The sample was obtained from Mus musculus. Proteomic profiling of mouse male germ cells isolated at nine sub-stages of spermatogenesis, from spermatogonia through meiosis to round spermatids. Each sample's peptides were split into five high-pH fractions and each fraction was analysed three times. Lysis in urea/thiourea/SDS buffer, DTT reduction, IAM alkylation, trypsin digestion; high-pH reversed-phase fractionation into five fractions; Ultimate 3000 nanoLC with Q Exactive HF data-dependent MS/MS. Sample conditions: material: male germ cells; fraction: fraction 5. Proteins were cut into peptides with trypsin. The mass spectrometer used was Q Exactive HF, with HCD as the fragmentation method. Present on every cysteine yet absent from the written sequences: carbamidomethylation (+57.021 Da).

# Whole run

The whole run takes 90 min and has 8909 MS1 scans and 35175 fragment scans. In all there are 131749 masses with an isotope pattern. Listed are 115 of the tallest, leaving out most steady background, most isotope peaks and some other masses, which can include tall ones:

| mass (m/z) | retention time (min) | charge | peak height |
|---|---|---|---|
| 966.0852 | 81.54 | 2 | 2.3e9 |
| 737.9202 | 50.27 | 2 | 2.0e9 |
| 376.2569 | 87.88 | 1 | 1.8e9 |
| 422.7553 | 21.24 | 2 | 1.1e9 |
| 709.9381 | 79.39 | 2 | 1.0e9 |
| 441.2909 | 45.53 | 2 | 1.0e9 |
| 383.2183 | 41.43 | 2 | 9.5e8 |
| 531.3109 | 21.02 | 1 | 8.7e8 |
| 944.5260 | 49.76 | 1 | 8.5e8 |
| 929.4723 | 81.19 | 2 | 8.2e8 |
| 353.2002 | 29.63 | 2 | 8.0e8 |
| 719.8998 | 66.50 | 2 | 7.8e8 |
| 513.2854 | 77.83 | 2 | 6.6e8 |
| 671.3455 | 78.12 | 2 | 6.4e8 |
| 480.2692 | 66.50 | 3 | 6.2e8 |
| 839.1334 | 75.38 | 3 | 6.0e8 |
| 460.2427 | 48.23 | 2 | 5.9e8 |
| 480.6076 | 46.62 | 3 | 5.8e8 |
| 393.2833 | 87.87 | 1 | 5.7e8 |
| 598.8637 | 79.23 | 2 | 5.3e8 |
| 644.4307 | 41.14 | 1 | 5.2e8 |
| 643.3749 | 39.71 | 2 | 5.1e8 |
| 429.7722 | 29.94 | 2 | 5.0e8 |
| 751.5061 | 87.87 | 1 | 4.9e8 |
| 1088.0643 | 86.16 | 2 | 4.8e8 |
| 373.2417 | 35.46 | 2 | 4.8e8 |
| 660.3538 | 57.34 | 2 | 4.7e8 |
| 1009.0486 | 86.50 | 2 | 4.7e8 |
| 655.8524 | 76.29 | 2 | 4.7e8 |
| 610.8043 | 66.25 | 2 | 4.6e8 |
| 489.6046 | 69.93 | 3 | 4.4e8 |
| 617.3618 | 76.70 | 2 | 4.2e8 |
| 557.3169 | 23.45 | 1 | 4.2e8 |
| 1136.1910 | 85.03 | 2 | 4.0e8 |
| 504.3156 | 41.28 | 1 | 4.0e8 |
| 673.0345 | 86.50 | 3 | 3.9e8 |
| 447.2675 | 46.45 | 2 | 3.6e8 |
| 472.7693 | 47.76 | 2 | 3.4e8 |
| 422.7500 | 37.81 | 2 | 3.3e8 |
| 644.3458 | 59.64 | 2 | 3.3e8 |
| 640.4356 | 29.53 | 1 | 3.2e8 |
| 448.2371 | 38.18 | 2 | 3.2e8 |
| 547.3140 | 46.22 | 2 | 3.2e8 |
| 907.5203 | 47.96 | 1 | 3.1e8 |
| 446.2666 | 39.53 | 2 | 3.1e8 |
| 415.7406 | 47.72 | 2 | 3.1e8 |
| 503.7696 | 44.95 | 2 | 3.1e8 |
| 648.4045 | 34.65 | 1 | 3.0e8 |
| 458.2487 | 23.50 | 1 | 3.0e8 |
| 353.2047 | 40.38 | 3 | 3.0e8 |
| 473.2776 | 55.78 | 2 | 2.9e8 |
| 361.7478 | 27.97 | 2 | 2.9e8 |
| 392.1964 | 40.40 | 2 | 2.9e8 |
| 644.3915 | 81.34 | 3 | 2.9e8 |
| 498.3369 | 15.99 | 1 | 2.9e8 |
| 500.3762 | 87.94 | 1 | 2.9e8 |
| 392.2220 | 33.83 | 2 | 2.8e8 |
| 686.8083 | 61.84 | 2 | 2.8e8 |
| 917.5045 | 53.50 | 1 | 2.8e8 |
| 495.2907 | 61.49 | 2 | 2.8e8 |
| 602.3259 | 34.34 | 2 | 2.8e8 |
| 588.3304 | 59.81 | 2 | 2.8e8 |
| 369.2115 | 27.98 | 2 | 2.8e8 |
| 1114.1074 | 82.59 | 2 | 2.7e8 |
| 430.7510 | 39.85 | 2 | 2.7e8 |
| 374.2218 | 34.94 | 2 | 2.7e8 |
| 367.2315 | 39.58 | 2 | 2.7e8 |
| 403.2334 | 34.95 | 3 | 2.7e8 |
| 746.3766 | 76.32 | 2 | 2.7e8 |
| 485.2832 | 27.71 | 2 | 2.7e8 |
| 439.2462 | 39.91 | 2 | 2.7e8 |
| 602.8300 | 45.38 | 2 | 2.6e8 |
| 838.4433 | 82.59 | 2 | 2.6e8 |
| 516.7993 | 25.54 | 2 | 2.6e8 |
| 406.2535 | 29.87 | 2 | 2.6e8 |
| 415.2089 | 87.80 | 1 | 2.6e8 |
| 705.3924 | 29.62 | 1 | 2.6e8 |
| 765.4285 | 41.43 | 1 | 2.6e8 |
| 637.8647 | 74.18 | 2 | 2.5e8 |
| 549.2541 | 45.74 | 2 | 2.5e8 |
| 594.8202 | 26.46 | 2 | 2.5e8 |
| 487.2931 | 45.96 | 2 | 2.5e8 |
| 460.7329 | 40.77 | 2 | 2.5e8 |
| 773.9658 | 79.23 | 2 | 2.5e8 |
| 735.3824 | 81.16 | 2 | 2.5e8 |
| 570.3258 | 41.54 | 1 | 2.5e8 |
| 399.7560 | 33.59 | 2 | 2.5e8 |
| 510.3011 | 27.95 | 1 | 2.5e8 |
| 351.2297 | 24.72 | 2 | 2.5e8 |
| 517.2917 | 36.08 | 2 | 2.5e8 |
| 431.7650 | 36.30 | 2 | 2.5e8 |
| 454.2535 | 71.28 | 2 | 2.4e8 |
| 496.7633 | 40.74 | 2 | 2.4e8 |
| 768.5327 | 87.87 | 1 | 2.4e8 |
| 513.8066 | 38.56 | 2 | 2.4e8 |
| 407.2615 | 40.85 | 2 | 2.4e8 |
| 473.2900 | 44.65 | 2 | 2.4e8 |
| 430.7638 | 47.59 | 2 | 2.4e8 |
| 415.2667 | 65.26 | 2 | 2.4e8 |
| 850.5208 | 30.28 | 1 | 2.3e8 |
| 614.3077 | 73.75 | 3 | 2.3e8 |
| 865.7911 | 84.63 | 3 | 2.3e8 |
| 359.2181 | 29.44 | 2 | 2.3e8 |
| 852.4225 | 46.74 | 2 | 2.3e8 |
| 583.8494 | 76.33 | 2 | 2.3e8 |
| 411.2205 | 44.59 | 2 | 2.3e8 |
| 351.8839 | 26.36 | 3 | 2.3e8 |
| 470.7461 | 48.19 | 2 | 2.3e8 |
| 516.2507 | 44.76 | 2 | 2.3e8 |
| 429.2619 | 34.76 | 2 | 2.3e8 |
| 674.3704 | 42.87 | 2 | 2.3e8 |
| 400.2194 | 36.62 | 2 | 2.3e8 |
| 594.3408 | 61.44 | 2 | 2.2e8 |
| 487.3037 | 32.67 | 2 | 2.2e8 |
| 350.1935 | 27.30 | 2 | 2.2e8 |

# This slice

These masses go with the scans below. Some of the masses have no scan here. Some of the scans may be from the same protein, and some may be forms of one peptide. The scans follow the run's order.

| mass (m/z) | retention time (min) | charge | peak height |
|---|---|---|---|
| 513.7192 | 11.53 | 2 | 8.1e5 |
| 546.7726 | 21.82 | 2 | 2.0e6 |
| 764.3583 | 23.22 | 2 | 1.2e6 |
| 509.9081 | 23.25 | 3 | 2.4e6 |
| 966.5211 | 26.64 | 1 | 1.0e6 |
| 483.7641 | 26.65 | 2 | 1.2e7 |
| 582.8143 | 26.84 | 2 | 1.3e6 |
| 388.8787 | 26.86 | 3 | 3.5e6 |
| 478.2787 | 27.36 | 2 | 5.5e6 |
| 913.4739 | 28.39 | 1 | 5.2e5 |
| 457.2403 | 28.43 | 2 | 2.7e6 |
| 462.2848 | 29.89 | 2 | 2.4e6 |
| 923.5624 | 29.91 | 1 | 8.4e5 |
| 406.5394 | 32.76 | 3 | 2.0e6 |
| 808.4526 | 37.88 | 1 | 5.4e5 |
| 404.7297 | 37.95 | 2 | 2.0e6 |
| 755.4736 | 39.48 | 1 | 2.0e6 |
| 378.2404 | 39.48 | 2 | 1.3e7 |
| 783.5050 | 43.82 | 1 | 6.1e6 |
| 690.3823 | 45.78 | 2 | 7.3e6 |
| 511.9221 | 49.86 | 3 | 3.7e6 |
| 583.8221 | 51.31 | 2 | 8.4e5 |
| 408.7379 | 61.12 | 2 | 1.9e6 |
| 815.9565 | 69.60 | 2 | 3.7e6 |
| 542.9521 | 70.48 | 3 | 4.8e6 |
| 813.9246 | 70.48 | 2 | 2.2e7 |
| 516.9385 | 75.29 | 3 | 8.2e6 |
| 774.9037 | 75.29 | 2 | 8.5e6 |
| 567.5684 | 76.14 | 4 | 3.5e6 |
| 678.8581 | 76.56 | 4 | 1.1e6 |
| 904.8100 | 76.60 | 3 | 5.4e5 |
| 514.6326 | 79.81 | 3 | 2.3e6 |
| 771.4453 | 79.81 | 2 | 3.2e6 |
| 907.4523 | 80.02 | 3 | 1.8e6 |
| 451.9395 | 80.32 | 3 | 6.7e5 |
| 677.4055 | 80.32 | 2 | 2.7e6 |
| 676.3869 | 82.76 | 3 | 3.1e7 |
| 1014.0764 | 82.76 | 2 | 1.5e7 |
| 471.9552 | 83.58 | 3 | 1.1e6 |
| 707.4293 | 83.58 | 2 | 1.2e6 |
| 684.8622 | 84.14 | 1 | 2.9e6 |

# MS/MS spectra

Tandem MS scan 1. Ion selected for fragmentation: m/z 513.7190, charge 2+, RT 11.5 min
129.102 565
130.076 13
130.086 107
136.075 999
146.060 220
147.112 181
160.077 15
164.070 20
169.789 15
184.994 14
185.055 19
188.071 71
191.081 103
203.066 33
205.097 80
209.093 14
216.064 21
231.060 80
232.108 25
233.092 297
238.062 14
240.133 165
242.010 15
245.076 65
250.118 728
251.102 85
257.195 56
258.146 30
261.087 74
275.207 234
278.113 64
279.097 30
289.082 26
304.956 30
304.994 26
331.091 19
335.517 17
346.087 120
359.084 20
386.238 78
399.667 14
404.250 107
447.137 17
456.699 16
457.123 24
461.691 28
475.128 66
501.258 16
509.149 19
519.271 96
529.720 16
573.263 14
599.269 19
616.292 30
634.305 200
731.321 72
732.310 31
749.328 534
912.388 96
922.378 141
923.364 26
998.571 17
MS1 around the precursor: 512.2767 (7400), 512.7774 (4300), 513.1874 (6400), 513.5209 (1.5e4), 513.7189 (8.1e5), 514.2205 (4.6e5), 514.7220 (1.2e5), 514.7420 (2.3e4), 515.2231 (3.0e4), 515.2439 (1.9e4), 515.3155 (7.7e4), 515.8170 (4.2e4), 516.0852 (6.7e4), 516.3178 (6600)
Best match: NYDDDEKK
Estimated probability: 99%
Protein: DNA topoisomerase 2-alpha (Top2a, Q01320) (or a close relative)
Fragment annotation:
y1-H2O	129.102
y1-NH3	130.086
imm Y	136.075
y1	147.112
int. DD-CO	203.066
int. DD	231.060
int. EK-H2O	240.133
int. DE	245.076
a2	250.118
int. YD-CO	251.102
y2-H2O	257.195
int. EK	258.146
b2-NH3	261.087
y2	275.207
b2	278.113
int. YD	279.097
int. DDD	346.087
y3-H2O	386.238
y3	404.250
y7^2	456.699
int. DDDE	475.128
int. YDDD	509.149
y4	519.271
y5-H2O	616.292
y5	634.305
y6-H2O	731.321
y6-NH3	732.310
y6	749.328
y7	912.388

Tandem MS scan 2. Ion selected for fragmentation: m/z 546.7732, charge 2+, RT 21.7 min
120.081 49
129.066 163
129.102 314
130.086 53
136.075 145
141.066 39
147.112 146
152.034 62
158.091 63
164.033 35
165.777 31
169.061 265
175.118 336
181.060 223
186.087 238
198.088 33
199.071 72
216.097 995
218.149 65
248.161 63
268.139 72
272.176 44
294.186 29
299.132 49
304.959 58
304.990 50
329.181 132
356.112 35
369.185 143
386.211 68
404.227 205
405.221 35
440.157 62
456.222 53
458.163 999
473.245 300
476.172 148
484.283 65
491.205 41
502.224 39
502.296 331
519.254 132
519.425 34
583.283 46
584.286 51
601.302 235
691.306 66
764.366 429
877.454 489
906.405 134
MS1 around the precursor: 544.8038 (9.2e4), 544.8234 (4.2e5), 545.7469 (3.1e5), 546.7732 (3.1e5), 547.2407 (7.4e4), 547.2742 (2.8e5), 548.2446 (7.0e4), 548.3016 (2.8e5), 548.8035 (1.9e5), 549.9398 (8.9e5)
Best match: SQLYQSPNR
Estimated probability: 99%
Protein: ELAV-like protein 2 (Elavl2, Q60899) (or a close relative)
Fragment annotation:
imm Y	136.075
y1-NH3	158.091
y1	175.118
b2-H2O	198.088
b2-NH3	199.071
b2	216.097
int. SPN	299.132
b3	329.181
y3-NH3	369.185
y3	386.211
y4-NH3	456.222
y4	473.245
y5	601.302
y6	764.366
y7	877.454

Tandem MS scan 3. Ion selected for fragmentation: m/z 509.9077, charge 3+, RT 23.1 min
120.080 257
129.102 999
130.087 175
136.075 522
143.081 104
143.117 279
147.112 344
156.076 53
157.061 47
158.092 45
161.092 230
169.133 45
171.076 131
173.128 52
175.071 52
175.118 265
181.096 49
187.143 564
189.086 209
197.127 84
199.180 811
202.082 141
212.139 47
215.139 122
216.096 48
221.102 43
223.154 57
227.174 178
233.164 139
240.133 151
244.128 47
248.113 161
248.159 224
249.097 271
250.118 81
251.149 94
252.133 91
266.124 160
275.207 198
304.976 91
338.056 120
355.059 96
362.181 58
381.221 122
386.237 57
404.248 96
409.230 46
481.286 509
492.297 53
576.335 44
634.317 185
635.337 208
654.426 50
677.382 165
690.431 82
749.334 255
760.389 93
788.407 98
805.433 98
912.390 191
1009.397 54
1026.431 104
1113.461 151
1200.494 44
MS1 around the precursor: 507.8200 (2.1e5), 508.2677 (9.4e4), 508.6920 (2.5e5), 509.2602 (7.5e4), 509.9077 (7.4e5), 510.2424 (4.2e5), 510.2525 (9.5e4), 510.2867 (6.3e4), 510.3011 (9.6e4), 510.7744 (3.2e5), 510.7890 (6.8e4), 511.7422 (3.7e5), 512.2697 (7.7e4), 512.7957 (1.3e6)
Compared with scan 1, the neutral mass is about 501.28 Da heavier. The peaks in common include that scan's y1, y2, y3, y6 and y7.
Best match: LLTSSNYDDDEKK
Estimated probability: 99%
Protein: DNA topoisomerase 2-alpha (Top2a, Q01320) (or a close relative)
Fragment annotation:
y1-H2O	129.102
y1-NH3	130.087
imm Y	136.075
y1	147.112
a2	199.180
b2	227.174
y2	275.207
y3-H2O	386.237
y3	404.248
y6	749.334
y7	912.390
y8-NH3	1009.397
y8	1026.431
y9	1113.461
y10	1200.494

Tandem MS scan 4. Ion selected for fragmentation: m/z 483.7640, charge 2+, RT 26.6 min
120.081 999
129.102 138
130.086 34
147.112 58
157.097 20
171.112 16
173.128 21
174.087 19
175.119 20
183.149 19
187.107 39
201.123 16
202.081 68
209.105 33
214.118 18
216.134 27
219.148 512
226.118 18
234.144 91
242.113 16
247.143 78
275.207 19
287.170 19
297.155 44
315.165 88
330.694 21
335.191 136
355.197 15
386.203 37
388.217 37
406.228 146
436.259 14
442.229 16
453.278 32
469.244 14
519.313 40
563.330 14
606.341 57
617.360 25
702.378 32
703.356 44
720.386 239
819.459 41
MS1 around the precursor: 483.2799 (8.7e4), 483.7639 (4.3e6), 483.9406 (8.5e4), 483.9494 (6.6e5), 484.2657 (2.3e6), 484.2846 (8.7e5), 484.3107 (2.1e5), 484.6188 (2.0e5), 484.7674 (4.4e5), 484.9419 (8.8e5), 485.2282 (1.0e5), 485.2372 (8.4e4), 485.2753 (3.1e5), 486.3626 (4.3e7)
Best match: FVNSIATSK
Estimated probability: 99%
Protein: DNA topoisomerase 2-alpha (Top2a, Q01320)
Fragment annotation:
imm F	120.081
y1-H2O	129.102
y1-NH3	130.086
y1	147.112
int. SI-CO	173.128
int. NS-CO	174.087
int. SI	201.123
int. NS	202.081
int. VN	214.118
y2-H2O	216.134
a2	219.148
y2	234.144
b2	247.143
int. NSI-H2O	297.155
int. NSI	315.165
y3	335.191
int. NSIA	386.203
y4-H2O	388.217
y4	406.228
y5	519.313
y6	606.341
y7-H2O	702.378
y7-NH3	703.356
y7	720.386
y8	819.459

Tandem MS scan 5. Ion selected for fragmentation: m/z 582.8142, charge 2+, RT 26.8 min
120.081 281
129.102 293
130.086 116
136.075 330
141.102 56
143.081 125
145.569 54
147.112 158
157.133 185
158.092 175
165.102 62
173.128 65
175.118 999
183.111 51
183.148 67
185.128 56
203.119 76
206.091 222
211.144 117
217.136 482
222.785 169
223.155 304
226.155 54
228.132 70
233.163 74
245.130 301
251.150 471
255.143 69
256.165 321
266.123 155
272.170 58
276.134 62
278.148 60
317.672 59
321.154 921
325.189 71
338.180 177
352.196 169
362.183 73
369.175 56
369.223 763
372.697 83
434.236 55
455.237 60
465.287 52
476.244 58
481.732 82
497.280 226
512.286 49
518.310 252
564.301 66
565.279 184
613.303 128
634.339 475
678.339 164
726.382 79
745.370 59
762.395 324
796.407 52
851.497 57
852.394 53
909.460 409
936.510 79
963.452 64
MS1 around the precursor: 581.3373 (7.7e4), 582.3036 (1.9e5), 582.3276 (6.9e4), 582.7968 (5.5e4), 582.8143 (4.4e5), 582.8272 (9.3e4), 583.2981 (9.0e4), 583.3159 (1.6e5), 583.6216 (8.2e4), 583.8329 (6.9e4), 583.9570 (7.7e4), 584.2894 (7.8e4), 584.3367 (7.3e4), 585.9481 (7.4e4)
Best match: AALFQHQPPR
Estimated probability: 99%
Protein: Phosphorylase b kinase gamma catalytic chain, liver/testis isoform (Phkg2, Q9DB30)
Fragment annotation:
imm F	120.081
b2	143.081
int. AL-CO	157.133
y1-NH3	158.092
y1	175.118
int. AL	185.128
y2-NH3	255.143
b3	256.165
int. QH	266.123
y2	272.170
int. FQ	276.134
y5^2	317.672
y3-NH3	352.196
y3	369.223
y7^2	455.237
y4	497.280
y5	634.339
y6-NH3	745.370
y6	762.395
b7	796.407
y7	909.460

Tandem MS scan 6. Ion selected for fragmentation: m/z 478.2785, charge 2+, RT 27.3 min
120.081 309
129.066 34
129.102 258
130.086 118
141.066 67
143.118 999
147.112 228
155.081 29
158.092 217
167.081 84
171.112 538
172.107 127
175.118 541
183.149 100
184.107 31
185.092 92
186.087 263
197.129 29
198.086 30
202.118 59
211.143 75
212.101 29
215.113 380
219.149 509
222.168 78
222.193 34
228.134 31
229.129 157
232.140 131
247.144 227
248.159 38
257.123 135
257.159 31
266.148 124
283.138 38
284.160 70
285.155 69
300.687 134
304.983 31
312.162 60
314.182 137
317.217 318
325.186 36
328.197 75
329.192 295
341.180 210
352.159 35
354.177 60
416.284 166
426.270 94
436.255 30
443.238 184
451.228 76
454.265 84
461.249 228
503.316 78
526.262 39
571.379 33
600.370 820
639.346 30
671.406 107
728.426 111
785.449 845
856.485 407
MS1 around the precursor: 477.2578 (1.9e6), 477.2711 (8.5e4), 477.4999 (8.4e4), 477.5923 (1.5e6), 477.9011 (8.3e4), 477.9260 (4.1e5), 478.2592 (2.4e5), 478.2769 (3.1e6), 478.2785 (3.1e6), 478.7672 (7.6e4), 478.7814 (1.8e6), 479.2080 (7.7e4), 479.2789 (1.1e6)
Best match: VAGGAPSVGIK
Estimated probability: 99%
Protein: Proteasome subunit alpha type-2 (Psma2, P49722)
Fragment annotation:
int. AG	129.066
y1-H2O	129.102
y1-NH3	130.086
a2	143.118
y1	147.112
int. PS-H2O	167.081
b2	171.112
int. PS	185.092
int. AGG	186.087
b3	228.134
int. AGGA	257.123
a4	257.159
int. PSV-H2O	266.148
int. GGAP	283.138
int. PSV	284.160
b4	285.155
y6^2	300.687
y3	317.217
int. PSVG	341.180
y4	416.284
int. PSVGI	454.265
y5	503.316
y6	600.370
b8	639.346
y7	671.406
y8	728.426
y9	785.449
y10	856.485

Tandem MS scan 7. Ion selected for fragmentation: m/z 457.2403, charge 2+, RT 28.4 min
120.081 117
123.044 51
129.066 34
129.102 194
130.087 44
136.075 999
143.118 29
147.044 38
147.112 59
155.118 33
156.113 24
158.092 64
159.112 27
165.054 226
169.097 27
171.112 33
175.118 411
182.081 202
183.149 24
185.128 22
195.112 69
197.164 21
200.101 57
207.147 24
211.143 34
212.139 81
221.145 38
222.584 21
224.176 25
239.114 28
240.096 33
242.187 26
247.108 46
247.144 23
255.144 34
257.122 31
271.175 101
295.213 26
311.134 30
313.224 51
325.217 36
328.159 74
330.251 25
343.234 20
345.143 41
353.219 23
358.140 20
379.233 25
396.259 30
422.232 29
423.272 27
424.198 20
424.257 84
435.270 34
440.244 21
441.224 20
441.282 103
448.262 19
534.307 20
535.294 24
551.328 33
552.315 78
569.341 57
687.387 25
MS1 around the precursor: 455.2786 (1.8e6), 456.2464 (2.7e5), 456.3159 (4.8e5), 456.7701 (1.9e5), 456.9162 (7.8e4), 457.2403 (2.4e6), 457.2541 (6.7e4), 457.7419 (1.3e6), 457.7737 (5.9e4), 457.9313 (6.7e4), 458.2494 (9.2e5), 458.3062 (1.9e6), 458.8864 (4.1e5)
Best match: KLAQQYY
Estimated probability: 98%
Protein: Proteasome subunit alpha type-2 (Psma2, P49722)
Fragment annotation:
imm Y	136.075
y1	182.081
int. LA	185.128
int. AQ	200.101
b4-H2O^2	212.139
b4^2	221.145
b2-H2O	224.176
b2	242.187
b3-H2O	295.213
b3	313.224
y2	345.143
b4-H2O	423.272
b4-NH3	424.257
b4	441.282
b5-H2O	551.328
b5-NH3	552.315
b5	569.341

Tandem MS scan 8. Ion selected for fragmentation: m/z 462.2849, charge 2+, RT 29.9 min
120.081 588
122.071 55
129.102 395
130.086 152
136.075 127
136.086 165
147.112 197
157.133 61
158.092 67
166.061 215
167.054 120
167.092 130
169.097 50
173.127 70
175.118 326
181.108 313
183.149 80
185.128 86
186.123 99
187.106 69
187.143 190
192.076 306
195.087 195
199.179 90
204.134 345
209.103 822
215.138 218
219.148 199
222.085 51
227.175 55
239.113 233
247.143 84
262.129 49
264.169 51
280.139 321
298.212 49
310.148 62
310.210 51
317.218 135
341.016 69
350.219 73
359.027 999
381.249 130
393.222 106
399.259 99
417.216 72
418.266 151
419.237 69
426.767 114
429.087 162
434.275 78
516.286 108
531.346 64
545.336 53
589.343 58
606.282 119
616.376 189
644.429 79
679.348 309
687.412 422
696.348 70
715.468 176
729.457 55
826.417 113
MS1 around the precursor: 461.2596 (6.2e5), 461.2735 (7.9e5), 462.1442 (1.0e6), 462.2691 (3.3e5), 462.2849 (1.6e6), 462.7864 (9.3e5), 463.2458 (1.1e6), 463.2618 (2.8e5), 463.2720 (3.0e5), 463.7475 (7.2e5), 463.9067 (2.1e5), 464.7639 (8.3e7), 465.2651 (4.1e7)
Best match: AHAIITLGK
Estimated probability: 99%
Protein: Condensin-2 complex subunit D3 (Ncapd3, Q6ZQK0)
Fragment annotation:
y1-H2O	129.102
y1-NH3	130.086
y1	147.112
a2	181.108
y2-H2O	186.123
y2-NH3	187.106
y2	204.134
b2	209.103
b3-H2O	262.129
b3	280.139
int. AII	298.212
y3	317.218
b4	393.222
int. AIIT	399.259
y4	418.266
y8^2	426.767
y5	531.346
b6-H2O	589.343
y6	644.429
y7	715.468

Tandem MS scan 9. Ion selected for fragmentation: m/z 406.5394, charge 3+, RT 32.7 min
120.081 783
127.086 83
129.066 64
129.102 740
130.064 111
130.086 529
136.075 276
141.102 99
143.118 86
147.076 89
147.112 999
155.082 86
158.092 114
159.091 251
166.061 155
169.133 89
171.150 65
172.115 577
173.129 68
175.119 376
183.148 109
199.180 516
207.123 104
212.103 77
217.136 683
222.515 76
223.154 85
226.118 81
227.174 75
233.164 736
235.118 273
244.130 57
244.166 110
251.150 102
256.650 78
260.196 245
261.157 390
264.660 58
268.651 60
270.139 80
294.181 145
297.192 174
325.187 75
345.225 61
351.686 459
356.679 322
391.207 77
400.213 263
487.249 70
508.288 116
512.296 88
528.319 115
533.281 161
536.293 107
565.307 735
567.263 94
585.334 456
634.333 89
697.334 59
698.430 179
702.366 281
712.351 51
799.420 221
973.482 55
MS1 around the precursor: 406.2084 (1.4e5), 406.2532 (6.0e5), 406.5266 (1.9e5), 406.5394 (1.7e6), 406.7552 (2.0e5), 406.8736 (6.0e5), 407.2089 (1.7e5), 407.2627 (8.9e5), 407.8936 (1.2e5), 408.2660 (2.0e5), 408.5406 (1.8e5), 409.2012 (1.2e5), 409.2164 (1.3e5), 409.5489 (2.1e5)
Best match: MISSPHGYGIR
Estimated probability: 99%
Protein: DDB1- and CUL4-associated factor 10 (Dcaf10, A2AKB9)
Fragment annotation:
imm Y	136.075
y1-NH3	158.092
y1	175.119
a2	217.136
y3	345.225
y6^2	351.686
y7^2	400.213
y9^2	487.249
y4	508.288
y5	565.307
y6	702.366
y7	799.420
y9	973.482

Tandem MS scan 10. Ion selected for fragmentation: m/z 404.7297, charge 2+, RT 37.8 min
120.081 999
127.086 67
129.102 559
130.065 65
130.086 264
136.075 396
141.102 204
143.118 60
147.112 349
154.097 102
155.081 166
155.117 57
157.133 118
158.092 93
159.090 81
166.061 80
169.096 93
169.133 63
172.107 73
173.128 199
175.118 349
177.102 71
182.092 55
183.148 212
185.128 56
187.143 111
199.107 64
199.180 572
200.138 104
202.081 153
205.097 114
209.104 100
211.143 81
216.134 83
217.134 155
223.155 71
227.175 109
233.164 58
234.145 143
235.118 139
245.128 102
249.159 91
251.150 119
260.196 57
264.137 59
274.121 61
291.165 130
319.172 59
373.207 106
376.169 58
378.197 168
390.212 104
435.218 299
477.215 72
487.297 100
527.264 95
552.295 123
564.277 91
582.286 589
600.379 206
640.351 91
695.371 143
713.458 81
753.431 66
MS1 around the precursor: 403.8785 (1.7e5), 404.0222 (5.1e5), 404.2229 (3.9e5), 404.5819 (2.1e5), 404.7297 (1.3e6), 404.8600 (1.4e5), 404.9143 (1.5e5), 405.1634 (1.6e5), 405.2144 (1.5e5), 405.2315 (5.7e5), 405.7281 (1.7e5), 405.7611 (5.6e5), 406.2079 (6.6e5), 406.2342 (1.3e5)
Best match: LLFGSGSK
Estimated probability: 95%
Could also be: LIFSNSK - 5%
Different peptides fit this precursor.
Protein: Telomerase-binding protein EST1A (Smg6, P61406)
Fragment annotation under the best match:
imm F	120.081
y1-H2O	129.102
y1-NH3	130.086
y1	147.112
a2	199.180
int. GSG	202.081
y2-H2O	216.134
b2	227.175
y2	234.145
y3	291.165
y4	378.197
y5	435.218
y6-H2O	564.277
y6	582.286
y7	695.371

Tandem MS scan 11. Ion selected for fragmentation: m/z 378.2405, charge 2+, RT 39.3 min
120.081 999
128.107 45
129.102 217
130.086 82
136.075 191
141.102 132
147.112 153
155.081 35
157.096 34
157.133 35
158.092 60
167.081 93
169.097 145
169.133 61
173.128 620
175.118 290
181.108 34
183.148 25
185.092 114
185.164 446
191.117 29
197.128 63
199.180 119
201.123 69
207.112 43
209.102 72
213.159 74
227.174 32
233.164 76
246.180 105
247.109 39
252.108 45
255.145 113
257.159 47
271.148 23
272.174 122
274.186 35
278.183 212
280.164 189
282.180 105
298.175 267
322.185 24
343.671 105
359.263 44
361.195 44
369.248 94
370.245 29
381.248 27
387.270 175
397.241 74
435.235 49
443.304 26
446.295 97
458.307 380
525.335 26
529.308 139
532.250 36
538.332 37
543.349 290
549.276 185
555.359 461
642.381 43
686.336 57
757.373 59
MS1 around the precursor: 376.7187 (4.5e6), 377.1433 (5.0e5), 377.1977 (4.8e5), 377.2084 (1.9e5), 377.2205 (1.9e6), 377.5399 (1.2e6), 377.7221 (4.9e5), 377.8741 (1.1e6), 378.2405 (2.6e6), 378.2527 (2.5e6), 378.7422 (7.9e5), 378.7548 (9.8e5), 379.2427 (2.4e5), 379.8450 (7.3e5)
Best match: SIPALVR
Estimated probability: 98%
Protein: Condensin-2 complex subunit D3 (Ncapd3, Q6ZQK0)
Fragment annotation:
y1-NH3	158.092
a2	173.128
y1	175.118
b2	201.123
y2-NH3	257.159
y2	274.186
y5^2	278.183
b3-H2O	280.164
int. IPA	282.180
b3	298.175
y3-NH3	370.245
int. PALV	381.248
y3	387.270
y4	458.307
y5-NH3	538.332
y5	555.359

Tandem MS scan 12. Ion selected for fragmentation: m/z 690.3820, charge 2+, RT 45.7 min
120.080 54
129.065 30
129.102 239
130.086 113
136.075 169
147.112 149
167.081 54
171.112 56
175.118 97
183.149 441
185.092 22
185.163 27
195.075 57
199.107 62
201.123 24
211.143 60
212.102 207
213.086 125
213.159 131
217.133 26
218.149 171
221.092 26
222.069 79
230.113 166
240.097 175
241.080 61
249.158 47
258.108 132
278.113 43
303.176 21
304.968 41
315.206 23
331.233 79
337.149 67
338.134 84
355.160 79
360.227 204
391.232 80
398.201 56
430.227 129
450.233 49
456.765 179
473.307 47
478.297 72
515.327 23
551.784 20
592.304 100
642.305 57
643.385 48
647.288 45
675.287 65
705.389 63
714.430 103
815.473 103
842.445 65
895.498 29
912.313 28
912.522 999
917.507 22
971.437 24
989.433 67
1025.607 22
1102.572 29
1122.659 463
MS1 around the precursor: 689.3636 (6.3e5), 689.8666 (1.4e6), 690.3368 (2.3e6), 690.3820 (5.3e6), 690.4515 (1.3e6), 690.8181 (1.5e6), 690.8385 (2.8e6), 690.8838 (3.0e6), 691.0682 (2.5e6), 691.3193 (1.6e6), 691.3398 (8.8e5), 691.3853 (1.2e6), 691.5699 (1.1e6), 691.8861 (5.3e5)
Best match: QEPIPTAQLVQR
Estimated probability: 99%
Protein: Proteasome subunit alpha type-2 (Psma2, P49722)
Fragment annotation:
int. PT-CO	171.112
y1	175.118
int. PI-CO	183.149
int. LV-CO	185.163
int. PT	199.107
int. PI	211.143
int. LV	213.159
a2	230.113
b2-H2O	240.097
b2-NH3	241.080
b2	258.108
y2	303.176
b3-H2O	337.149
b3-NH3	338.134
b3	355.160
int. PTAQ	398.201
b4-H2O	450.233
y8^2	456.765
y4	515.327
y5	643.385
y6	714.430
y7	815.473
y8-NH3	895.498
y8	912.522
y9	1025.607
y10	1122.659

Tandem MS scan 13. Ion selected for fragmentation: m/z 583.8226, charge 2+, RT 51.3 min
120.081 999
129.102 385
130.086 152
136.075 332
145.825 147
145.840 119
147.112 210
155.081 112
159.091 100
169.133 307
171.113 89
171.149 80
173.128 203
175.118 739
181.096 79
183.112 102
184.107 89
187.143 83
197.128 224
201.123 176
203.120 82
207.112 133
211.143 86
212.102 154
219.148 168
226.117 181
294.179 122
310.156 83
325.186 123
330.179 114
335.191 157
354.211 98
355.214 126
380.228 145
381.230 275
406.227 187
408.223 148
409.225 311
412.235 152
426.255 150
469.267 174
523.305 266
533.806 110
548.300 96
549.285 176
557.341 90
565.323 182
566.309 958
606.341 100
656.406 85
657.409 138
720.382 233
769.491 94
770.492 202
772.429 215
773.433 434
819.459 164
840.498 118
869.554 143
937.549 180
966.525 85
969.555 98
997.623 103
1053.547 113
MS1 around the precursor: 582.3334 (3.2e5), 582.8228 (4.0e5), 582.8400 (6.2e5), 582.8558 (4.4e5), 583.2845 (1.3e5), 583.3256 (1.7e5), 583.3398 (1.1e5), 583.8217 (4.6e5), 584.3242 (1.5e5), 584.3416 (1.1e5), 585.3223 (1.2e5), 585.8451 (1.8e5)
Compared with scan 4, the neutral mass is about 200.12 Da heavier. The peaks in common include that scan's y1, y3, y4, y6, y7 and y8.
Best match: ISFVNSIATSK
Estimated probability: 99%
Protein: DNA topoisomerase 2-alpha (Top2a, Q01320)
Fragment annotation:
imm F	120.081
y1-H2O	129.102
y1-NH3	130.086
y1	147.112
a2	173.128
b2-H2O	183.112
b2	201.123
b3-H2O	330.179
y3	335.191
y4	406.227
y6	606.341
y7	720.382
y8	819.459
y9	966.525
y10	1053.547

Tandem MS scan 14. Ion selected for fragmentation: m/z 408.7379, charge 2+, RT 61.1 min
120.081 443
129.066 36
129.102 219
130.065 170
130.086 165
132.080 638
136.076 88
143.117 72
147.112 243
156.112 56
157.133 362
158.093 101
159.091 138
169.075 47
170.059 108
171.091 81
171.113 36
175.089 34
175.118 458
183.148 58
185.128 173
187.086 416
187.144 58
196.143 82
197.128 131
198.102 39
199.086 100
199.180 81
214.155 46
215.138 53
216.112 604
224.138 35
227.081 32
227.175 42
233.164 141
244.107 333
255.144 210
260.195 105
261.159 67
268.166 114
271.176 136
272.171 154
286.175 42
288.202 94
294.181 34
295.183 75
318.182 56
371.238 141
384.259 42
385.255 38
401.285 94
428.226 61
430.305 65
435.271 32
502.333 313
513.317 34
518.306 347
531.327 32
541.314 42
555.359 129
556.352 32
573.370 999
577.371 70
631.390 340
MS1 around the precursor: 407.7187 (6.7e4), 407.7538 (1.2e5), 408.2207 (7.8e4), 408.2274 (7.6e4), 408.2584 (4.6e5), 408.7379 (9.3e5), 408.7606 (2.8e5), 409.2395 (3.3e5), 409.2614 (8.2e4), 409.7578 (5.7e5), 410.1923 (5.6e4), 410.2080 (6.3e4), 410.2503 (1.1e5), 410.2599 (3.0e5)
Best match: GWATLLR
Estimated probability: 99%
Protein: DDB1- and CUL4-associated factor 10 (Dcaf10, A2AKB9)
Fragment annotation:
y1-NH3	158.093
imm W	159.091
y1	175.118
a2	216.112
b2	244.107
int. ATL-H2O	268.166
y2-NH3	271.176
int. ATL	286.175
y2	288.202
y3-NH3	384.259
y3	401.285
y4	502.333
y5-H2O	555.359
y5	573.370

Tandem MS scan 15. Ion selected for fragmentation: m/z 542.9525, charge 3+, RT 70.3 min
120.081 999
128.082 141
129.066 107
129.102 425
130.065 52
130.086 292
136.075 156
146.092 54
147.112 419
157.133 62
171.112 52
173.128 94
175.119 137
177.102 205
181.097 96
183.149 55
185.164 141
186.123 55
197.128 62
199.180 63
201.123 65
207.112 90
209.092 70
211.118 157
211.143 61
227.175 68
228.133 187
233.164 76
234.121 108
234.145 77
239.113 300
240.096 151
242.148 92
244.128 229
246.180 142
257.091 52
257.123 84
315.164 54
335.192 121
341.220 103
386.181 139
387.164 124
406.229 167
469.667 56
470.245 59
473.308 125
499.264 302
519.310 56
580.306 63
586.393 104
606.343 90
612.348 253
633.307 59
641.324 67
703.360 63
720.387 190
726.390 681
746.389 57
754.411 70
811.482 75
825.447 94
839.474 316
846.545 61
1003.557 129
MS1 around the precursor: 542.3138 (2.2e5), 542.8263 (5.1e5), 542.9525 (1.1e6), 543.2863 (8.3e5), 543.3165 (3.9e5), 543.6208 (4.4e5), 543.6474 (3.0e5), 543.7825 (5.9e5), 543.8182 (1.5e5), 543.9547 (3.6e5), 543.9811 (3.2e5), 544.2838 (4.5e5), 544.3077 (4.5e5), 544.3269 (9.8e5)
Compared with scan 13, the neutral mass is about 460.21 Da heavier. The peaks in common include that scan's y1, y3, y4, y6 and y7.
Best match: GFQQISFVNSIATSK
Estimated probability: 99%
Protein: DNA topoisomerase 2-alpha (Top2a, Q01320)
Fragment annotation:
imm F	120.081
y1-H2O	129.102
y1-NH3	130.086
y1	147.112
a2	177.102
y2	234.145
int. NSI	315.164
y3	335.192
y4	406.229
y5	519.310
y6	606.343
y7-NH3	703.360
y7	720.387

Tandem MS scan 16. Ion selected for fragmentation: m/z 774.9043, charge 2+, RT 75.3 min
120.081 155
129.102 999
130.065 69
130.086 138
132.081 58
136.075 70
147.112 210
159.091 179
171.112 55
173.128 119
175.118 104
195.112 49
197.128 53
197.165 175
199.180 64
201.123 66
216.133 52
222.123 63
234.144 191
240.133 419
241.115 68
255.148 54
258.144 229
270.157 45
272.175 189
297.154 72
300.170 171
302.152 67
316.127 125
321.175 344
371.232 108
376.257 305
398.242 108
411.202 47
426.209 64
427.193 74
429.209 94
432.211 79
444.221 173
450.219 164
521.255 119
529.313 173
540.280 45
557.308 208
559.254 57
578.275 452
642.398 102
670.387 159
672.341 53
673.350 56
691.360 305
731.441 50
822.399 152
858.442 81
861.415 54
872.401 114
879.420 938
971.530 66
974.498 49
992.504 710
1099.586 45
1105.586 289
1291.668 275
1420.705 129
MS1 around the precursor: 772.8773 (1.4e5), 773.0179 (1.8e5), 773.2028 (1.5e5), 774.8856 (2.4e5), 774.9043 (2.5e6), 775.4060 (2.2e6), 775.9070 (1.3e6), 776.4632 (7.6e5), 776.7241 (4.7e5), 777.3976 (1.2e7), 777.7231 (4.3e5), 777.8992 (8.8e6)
Best match: KEWLLGMLGAESSK
Estimated probability: 99%
Protein: DNA topoisomerase 2-alpha (Top2a, Q01320)
Fragment annotation:
y1-H2O	129.102
y1-NH3	130.086
y1	147.112
imm W	159.091
int. LG	171.112
y2-H2O	216.133
y2	234.144
b2-H2O	240.133
b2-NH3	241.115
b2	258.144
int. WL-CO	272.175
int. WL	300.170
int. LGM	302.152
int. EW	316.127
y3	321.175
int. EWL-H2O	411.202
b3-H2O	426.209
b3-NH3	427.193
int. EWL	429.209
y4-H2O	432.211
b3	444.221
y4	450.219
y5	521.255
a4	529.313
b4-NH3	540.280
b4	557.308
y6	578.275
a5	642.398
b5	670.387
y7-H2O	673.350
y7	691.360
y8	822.399
b7	858.442
y9-H2O	861.415
y9	879.420
b8	971.530
y10-H2O	974.498
y10	992.504
b10	1099.586
y11	1105.586
y12	1291.668
y13	1420.705

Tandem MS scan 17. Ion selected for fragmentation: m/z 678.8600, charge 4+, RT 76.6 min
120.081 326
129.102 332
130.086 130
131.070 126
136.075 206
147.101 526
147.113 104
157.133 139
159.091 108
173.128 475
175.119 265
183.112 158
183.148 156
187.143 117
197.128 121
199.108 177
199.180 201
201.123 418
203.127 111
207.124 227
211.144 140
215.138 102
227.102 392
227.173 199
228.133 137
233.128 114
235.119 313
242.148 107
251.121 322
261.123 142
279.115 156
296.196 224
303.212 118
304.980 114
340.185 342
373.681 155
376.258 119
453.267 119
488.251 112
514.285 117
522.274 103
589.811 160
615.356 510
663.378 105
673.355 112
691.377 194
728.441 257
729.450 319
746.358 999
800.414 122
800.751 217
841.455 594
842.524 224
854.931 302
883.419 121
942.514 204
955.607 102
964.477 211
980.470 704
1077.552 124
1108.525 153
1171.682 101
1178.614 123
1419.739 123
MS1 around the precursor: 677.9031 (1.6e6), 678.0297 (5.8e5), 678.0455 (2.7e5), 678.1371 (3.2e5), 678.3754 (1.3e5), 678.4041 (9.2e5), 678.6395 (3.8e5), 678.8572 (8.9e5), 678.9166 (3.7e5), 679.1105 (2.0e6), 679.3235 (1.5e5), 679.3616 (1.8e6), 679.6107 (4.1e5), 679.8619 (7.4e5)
Best match: ISIPELLTHPYVQIQPHPGSQMAR
Estimated probability: 90%
Protein: Dual specificity protein kinase TTK (Ttk, P35761)
Fragment annotation:
imm Y	136.075
a2	173.128
y1	175.119
b2-H2O	183.112
b2	201.123
b3-H2O	296.196
int. IPE	340.185
y7^2	373.681
int. IPEL	453.267
int. PYVQ	488.251
int. PELLTH	691.377
y7	746.358
y21^3	800.414
y21^3+i	800.751
y15^2	854.931
y8	883.419
y9	980.470
y10	1108.525

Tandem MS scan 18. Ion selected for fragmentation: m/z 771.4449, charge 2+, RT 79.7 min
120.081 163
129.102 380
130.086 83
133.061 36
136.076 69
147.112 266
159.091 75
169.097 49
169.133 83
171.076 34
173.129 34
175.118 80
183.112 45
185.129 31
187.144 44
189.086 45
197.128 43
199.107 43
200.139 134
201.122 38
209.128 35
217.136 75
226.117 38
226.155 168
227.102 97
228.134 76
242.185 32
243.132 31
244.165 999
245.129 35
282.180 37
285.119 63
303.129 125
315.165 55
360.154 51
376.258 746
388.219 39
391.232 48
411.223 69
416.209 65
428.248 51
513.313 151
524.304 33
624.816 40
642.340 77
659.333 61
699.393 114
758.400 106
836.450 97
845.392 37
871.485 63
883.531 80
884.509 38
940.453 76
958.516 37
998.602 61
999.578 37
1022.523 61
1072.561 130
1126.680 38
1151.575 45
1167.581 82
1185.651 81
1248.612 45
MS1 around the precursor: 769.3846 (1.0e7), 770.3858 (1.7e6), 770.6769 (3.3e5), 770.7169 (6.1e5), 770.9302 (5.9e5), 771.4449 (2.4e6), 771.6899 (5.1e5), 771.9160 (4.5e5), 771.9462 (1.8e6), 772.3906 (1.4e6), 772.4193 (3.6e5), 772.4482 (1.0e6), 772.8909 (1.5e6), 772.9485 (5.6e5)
Best match: STNLKDVLSNLIPK
Estimated probability: 99%
Protein: Citrate synthase, mitochondrial (Cs, Q9CZU6)
Fragment annotation:
y1-H2O	129.102
y1-NH3	130.086
y1	147.112
b2-H2O	171.076
b2	189.086
y2-H2O	226.155
y2	244.165
b3-H2O	285.119
b3	303.129
int. LSN	315.165
a4	388.219
b4	416.209
int. LSNL	428.248
b6	659.333
b7	758.400
b8	871.485
b9	958.516
b10	1072.561
y10	1126.680
b11	1185.651

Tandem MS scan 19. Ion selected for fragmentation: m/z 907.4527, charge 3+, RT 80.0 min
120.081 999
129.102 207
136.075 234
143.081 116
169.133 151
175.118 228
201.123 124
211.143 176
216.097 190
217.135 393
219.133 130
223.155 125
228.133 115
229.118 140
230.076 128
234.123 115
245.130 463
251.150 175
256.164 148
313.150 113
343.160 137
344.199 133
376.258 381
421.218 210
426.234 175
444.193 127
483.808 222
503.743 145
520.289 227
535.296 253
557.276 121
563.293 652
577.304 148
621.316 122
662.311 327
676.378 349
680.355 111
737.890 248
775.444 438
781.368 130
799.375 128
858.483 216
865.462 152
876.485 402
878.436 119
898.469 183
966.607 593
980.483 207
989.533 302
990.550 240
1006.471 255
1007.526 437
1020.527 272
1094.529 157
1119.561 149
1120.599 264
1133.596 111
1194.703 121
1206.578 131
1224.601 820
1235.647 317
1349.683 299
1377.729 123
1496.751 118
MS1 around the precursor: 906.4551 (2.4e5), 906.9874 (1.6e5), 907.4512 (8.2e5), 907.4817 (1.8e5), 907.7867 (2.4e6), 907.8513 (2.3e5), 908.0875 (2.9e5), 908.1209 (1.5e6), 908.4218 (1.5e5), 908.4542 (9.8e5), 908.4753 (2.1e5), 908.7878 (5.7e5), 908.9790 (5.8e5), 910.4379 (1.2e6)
Best match: AALPSHVVTMLDNFPTNLHPMSQLS
Estimated probability: 99%
Protein: Citrate synthase, mitochondrial (Cs, Q9CZU6)
Fragment annotation:
imm F	120.081
b2	143.081
y2-H2O	201.123
int. LP	211.143
int. TN	216.097
int. ML-CO	217.135
y2	219.133
int. LH-CO	223.155
int. NL	228.133
int. LD	229.118
int. DN	230.076
int. ML	245.130
int. LH	251.150
b3	256.164
int. PTN	313.150
int. LDN	343.160
int. PSHV	421.218
int. PTNL	426.234
int. PMSQ	444.193
int. PSHVV	520.289
int. PMSQL	557.276
int. PTNLH	563.293
b6	577.304
y6	662.311
b7	676.378
b8	775.444
y7-H2O	781.368
y7	799.375
b9-H2O	858.483
b9	876.485
b10-H2O	989.533
b10	1007.526
b11	1120.599
y11-H2O	1206.578
y11	1224.601
b12	1235.647
b13	1349.683
b14	1496.751

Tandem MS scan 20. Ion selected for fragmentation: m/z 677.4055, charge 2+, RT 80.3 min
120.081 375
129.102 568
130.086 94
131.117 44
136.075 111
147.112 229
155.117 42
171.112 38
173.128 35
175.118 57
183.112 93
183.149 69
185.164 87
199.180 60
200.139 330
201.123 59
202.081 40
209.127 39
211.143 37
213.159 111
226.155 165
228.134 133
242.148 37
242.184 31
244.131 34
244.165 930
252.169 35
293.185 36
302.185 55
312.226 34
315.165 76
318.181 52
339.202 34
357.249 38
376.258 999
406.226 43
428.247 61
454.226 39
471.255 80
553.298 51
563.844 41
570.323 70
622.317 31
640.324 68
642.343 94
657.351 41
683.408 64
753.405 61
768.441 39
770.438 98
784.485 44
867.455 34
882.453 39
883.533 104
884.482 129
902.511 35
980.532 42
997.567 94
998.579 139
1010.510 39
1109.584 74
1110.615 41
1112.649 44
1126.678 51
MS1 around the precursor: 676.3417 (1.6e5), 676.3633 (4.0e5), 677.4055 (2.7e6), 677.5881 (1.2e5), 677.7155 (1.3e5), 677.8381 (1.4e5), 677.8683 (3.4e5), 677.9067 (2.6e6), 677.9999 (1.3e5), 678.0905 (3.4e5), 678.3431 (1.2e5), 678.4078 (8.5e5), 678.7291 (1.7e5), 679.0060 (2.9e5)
Relative to scan 18, the neutral mass is about 188.08 Da lighter. Recurring here: that scan's y1, y2 and y10. Shifted by that mass: scan 18's b4 to 228.134 (b2 here), b6 to 471.255 (b4 here), b7 to 570.323 (b5 here), b8 to 683.408 (b6 here), b9 to 770.438 (b7 here).
Best match: NLKDVLSNLIPK
Estimated probability: 99%
Protein: Citrate synthase, mitochondrial (Cs, Q9CZU6)
Fragment annotation:
y1-H2O	129.102
y1-NH3	130.086
y1	147.112
int. LS-CO	173.128
int. LS-H2O	183.112
int. IP-CO	183.149
int. VL-CO	185.164
a2	200.139
int. LS	201.123
int. SN	202.081
int. IP	211.143
int. VL	213.159
y2-H2O	226.155
b2	228.134
int. LK	242.184
int. KD	244.131
y2	244.165
int. LSN	315.165
b3-NH3	339.202
y3	357.249
int. LSNL	428.247
b4-NH3	454.226
b4	471.255
b5-NH3	553.298
y10^2	563.844
b5	570.323
b6	683.408
b7-NH3	753.405
b7	770.438
y7	784.485
b8-NH3	867.455
b8	884.482
b9-NH3	980.532
b9	997.567
y9	998.579
y10	1126.678

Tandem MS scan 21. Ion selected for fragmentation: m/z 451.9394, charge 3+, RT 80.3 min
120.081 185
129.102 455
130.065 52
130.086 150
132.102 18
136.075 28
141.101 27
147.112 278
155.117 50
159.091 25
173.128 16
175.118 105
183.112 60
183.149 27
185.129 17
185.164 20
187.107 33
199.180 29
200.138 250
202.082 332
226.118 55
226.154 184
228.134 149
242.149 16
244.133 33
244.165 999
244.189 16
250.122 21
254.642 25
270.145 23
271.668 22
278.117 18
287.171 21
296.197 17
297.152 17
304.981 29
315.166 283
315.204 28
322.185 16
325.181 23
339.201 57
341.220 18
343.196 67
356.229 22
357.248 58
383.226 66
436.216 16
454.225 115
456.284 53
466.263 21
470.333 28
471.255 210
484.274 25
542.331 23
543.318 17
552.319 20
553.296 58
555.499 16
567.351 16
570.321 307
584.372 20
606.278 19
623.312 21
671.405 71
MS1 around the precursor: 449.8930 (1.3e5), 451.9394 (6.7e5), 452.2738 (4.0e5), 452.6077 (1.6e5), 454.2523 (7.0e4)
Same neutral mass as scan 20, in a different charge state and at about the same time. Shared peaks include scan 20's b2, b4, b5, y1, y2 and y3.
Best match: NLKDVLSNLIPK
Estimated probability: 99%
Protein: Citrate synthase, mitochondrial (Cs, Q9CZU6)
Fragment annotation:
y1-H2O	129.102
y1-NH3	130.086
y1	147.112
a2	200.138
int. SN	202.082
y2-H2O	226.154
b2	228.134
y2	244.165
int. LSN-H2O	297.152
int. LSN	315.166
b3-NH3	339.201
int. NLI	341.220
int. KDV	343.196
b3	356.229
y3	357.248
b4-NH3	454.225
int. LKDV	456.284
y4	470.333
b4	471.255
a5	542.331
b5-H2O	552.319
b5-NH3	553.296
y5-NH3	567.351
b5	570.321
y5	584.372
y6	671.405

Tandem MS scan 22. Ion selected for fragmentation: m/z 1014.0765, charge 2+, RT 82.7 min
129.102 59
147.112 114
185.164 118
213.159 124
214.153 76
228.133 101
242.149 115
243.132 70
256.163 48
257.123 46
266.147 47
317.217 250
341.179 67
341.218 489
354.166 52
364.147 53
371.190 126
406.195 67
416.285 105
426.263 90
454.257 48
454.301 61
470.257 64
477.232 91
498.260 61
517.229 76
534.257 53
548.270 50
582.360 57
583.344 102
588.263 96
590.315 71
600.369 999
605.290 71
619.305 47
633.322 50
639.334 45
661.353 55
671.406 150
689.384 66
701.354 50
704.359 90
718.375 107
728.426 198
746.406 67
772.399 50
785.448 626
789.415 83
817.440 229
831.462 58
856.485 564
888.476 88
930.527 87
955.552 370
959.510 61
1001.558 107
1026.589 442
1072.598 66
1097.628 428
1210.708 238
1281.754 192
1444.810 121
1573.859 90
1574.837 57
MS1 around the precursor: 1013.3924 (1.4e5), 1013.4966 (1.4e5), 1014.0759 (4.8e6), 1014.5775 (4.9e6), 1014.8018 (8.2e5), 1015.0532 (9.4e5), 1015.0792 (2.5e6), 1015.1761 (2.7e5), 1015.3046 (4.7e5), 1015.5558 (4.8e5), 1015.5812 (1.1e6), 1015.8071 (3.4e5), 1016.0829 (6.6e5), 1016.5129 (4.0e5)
Relative to scan 6, the neutral mass is about 1071.60 Da heavier. Recurring here: scan 6's y1, y3, y4, y6, y7, y8, y9 and y10.
Best match: LVQIEYALAAVAGGAPSVGIK
Estimated probability: 99%
Protein: Proteasome subunit alpha type-2 (Psma2, P49722)
Fragment annotation:
y1-H2O	129.102
y1	147.112
a2	185.164
b2	213.159
int. QI-CO	214.153
int. VQ	228.133
int. QI	242.149
int. IE	243.132
int. ALA	256.163
int. AGGA	257.123
y3	317.217
int. PSVG	341.179
b3	341.218
int. EYA	364.147
int. QIE	371.190
int. IEY	406.195
y4	416.285
b4	454.301
int. VQIE	470.257
int. IEYA	477.232
int. QIEY	534.257
y6-H2O	582.360
b5	583.344
y6	600.369
y7	671.406
y8	728.426
b6	746.406
y9	785.448
b7	817.440
y10	856.485
b8	930.527
y11	955.552
b9	1001.558
y12	1026.589
b10	1072.598
y13	1097.628
y14	1210.708
y15	1281.754
y16	1444.810
y17	1573.859

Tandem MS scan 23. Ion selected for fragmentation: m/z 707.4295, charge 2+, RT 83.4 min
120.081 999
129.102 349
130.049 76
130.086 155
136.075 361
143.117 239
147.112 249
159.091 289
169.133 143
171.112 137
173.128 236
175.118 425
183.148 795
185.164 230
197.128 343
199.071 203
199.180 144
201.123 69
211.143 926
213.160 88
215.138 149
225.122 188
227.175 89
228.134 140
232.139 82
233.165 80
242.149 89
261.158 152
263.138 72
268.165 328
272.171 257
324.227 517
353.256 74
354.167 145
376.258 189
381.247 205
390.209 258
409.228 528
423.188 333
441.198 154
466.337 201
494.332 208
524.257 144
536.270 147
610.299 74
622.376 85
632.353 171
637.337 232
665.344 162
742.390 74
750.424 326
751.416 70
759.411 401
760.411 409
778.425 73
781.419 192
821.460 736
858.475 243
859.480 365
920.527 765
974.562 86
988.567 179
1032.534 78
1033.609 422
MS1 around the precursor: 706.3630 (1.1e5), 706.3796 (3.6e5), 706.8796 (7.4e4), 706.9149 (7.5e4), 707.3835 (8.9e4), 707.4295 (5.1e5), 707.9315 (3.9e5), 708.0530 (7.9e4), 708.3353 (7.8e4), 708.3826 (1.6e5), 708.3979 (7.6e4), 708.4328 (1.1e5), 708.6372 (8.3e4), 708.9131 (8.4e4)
Best match: GLPLLVALLDHPR
Estimated probability: 99%
Protein: Splicing regulator ARVCF (Arvcf, P98203)
Fragment annotation:
a2	143.117
b2	171.112
y1	175.118
b3	268.165
y2	272.171
int. LPL	324.227
a4	353.256
b4	381.247
y3	409.228
a5	466.337
b5	494.332
y4	524.257
y11^2	622.376
y5	637.337
y6	750.424
y7	821.460
y8	920.527
y9	1033.609

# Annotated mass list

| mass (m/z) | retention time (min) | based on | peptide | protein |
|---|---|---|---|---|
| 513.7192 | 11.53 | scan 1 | NYDDDEKK | Top2a (or a close relative) |
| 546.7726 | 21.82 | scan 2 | SQLYQSPNR | Elavl2 (or a close relative) |
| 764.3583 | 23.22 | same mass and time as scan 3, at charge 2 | LLTSSNYDDDEKK | Top2a (or a close relative) |
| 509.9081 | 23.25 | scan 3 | LLTSSNYDDDEKK | Top2a (or a close relative) |
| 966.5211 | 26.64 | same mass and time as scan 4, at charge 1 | FVNSIATSK | Top2a |
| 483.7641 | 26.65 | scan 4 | FVNSIATSK | Top2a |
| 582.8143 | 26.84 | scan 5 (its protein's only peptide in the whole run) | AALFQHQPPR | Phkg2 (rests on one peptide) |
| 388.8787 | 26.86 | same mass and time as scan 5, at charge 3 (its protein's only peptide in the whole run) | AALFQHQPPR | Phkg2 (rests on one peptide) |
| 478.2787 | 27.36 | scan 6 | VAGGAPSVGIK | Psma2 |
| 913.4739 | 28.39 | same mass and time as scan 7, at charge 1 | KLAQQYY | Psma2 |
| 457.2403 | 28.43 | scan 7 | KLAQQYY | Psma2 |
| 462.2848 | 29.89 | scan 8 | AHAIITLGK | Ncapd3 |
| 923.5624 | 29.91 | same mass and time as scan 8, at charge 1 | AHAIITLGK | Ncapd3 |
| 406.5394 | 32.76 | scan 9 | MISSPHGYGIR | Dcaf10 |
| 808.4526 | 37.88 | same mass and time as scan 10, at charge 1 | LLFGSGSK | Smg6 |
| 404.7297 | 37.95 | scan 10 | LLFGSGSK | Smg6 |
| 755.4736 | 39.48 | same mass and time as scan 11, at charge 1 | SIPALVR | Ncapd3 |
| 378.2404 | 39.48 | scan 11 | SIPALVR | Ncapd3 |
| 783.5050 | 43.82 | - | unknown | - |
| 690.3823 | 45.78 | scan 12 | QEPIPTAQLVQR | Psma2 |
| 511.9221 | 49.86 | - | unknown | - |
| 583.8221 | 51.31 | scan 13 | ISFVNSIATSK | Top2a |
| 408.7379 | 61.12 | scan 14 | GWATLLR | Dcaf10 |
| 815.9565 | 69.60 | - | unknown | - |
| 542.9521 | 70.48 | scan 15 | GFQQISFVNSIATSK | Top2a |
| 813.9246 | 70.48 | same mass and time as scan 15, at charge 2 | GFQQISFVNSIATSK | Top2a |
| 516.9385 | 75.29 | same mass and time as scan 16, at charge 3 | KEWLLGMLGAESSK | Top2a |
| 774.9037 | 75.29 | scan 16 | KEWLLGMLGAESSK | Top2a |
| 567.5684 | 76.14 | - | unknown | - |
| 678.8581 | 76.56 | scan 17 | ISIPELLTHPYVQIQPHPGSQMAR | Ttk |
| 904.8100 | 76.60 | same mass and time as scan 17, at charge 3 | ISIPELLTHPYVQIQPHPGSQMAR | Ttk |
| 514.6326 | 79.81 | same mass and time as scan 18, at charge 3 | STNLKDVLSNLIPK | Cs |
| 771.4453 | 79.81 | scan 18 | STNLKDVLSNLIPK | Cs |
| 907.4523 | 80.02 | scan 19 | AALPSHVVTMLDNFPTNLHPMSQLS | Cs |
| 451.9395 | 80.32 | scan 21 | NLKDVLSNLIPK | Cs |
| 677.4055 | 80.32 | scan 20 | NLKDVLSNLIPK | Cs |
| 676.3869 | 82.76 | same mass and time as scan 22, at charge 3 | LVQIEYALAAVAGGAPSVGIK | Psma2 |
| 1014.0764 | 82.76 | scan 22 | LVQIEYALAAVAGGAPSVGIK | Psma2 |
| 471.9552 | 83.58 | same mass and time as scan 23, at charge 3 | GLPLLVALLDHPR | Arvcf |
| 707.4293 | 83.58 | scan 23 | GLPLLVALLDHPR | Arvcf |
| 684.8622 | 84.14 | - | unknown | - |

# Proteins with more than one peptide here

- Scans 1, 3, 4, 13, 15 and 16: 6 peptides of DNA topoisomerase 2-alpha (Top2a, Q01320). These scans cover residues 144-156, 306-320 and 1033-1046 of its 1528 residues. 2 of the peptides could also come from a close relative.
- Scans 6, 7, 12 and 22: 4 peptides of Proteasome subunit alpha type-2 (Psma2, P49722). These scans cover residues 19-39, 92-98 and 102-113 of its 234 residues.
- Scans 8 and 11: 2 peptides of Condensin-2 complex subunit D3 (Ncapd3, Q6ZQK0). These scans cover residues 916-924 and 936-942 of its 1506 residues.
- Scans 9 and 14: 2 peptides of DDB1- and CUL4-associated factor 10 (Dcaf10, A2AKB9). These scans cover residues 429-435 and 493-503 of its 566 residues.
- Scans 18, 19, 20 and 21: 3 peptides of Citrate synthase, mitochondrial (Cs, Q9CZU6). These scans cover residues 30-43 and 145-169 of its 464 residues.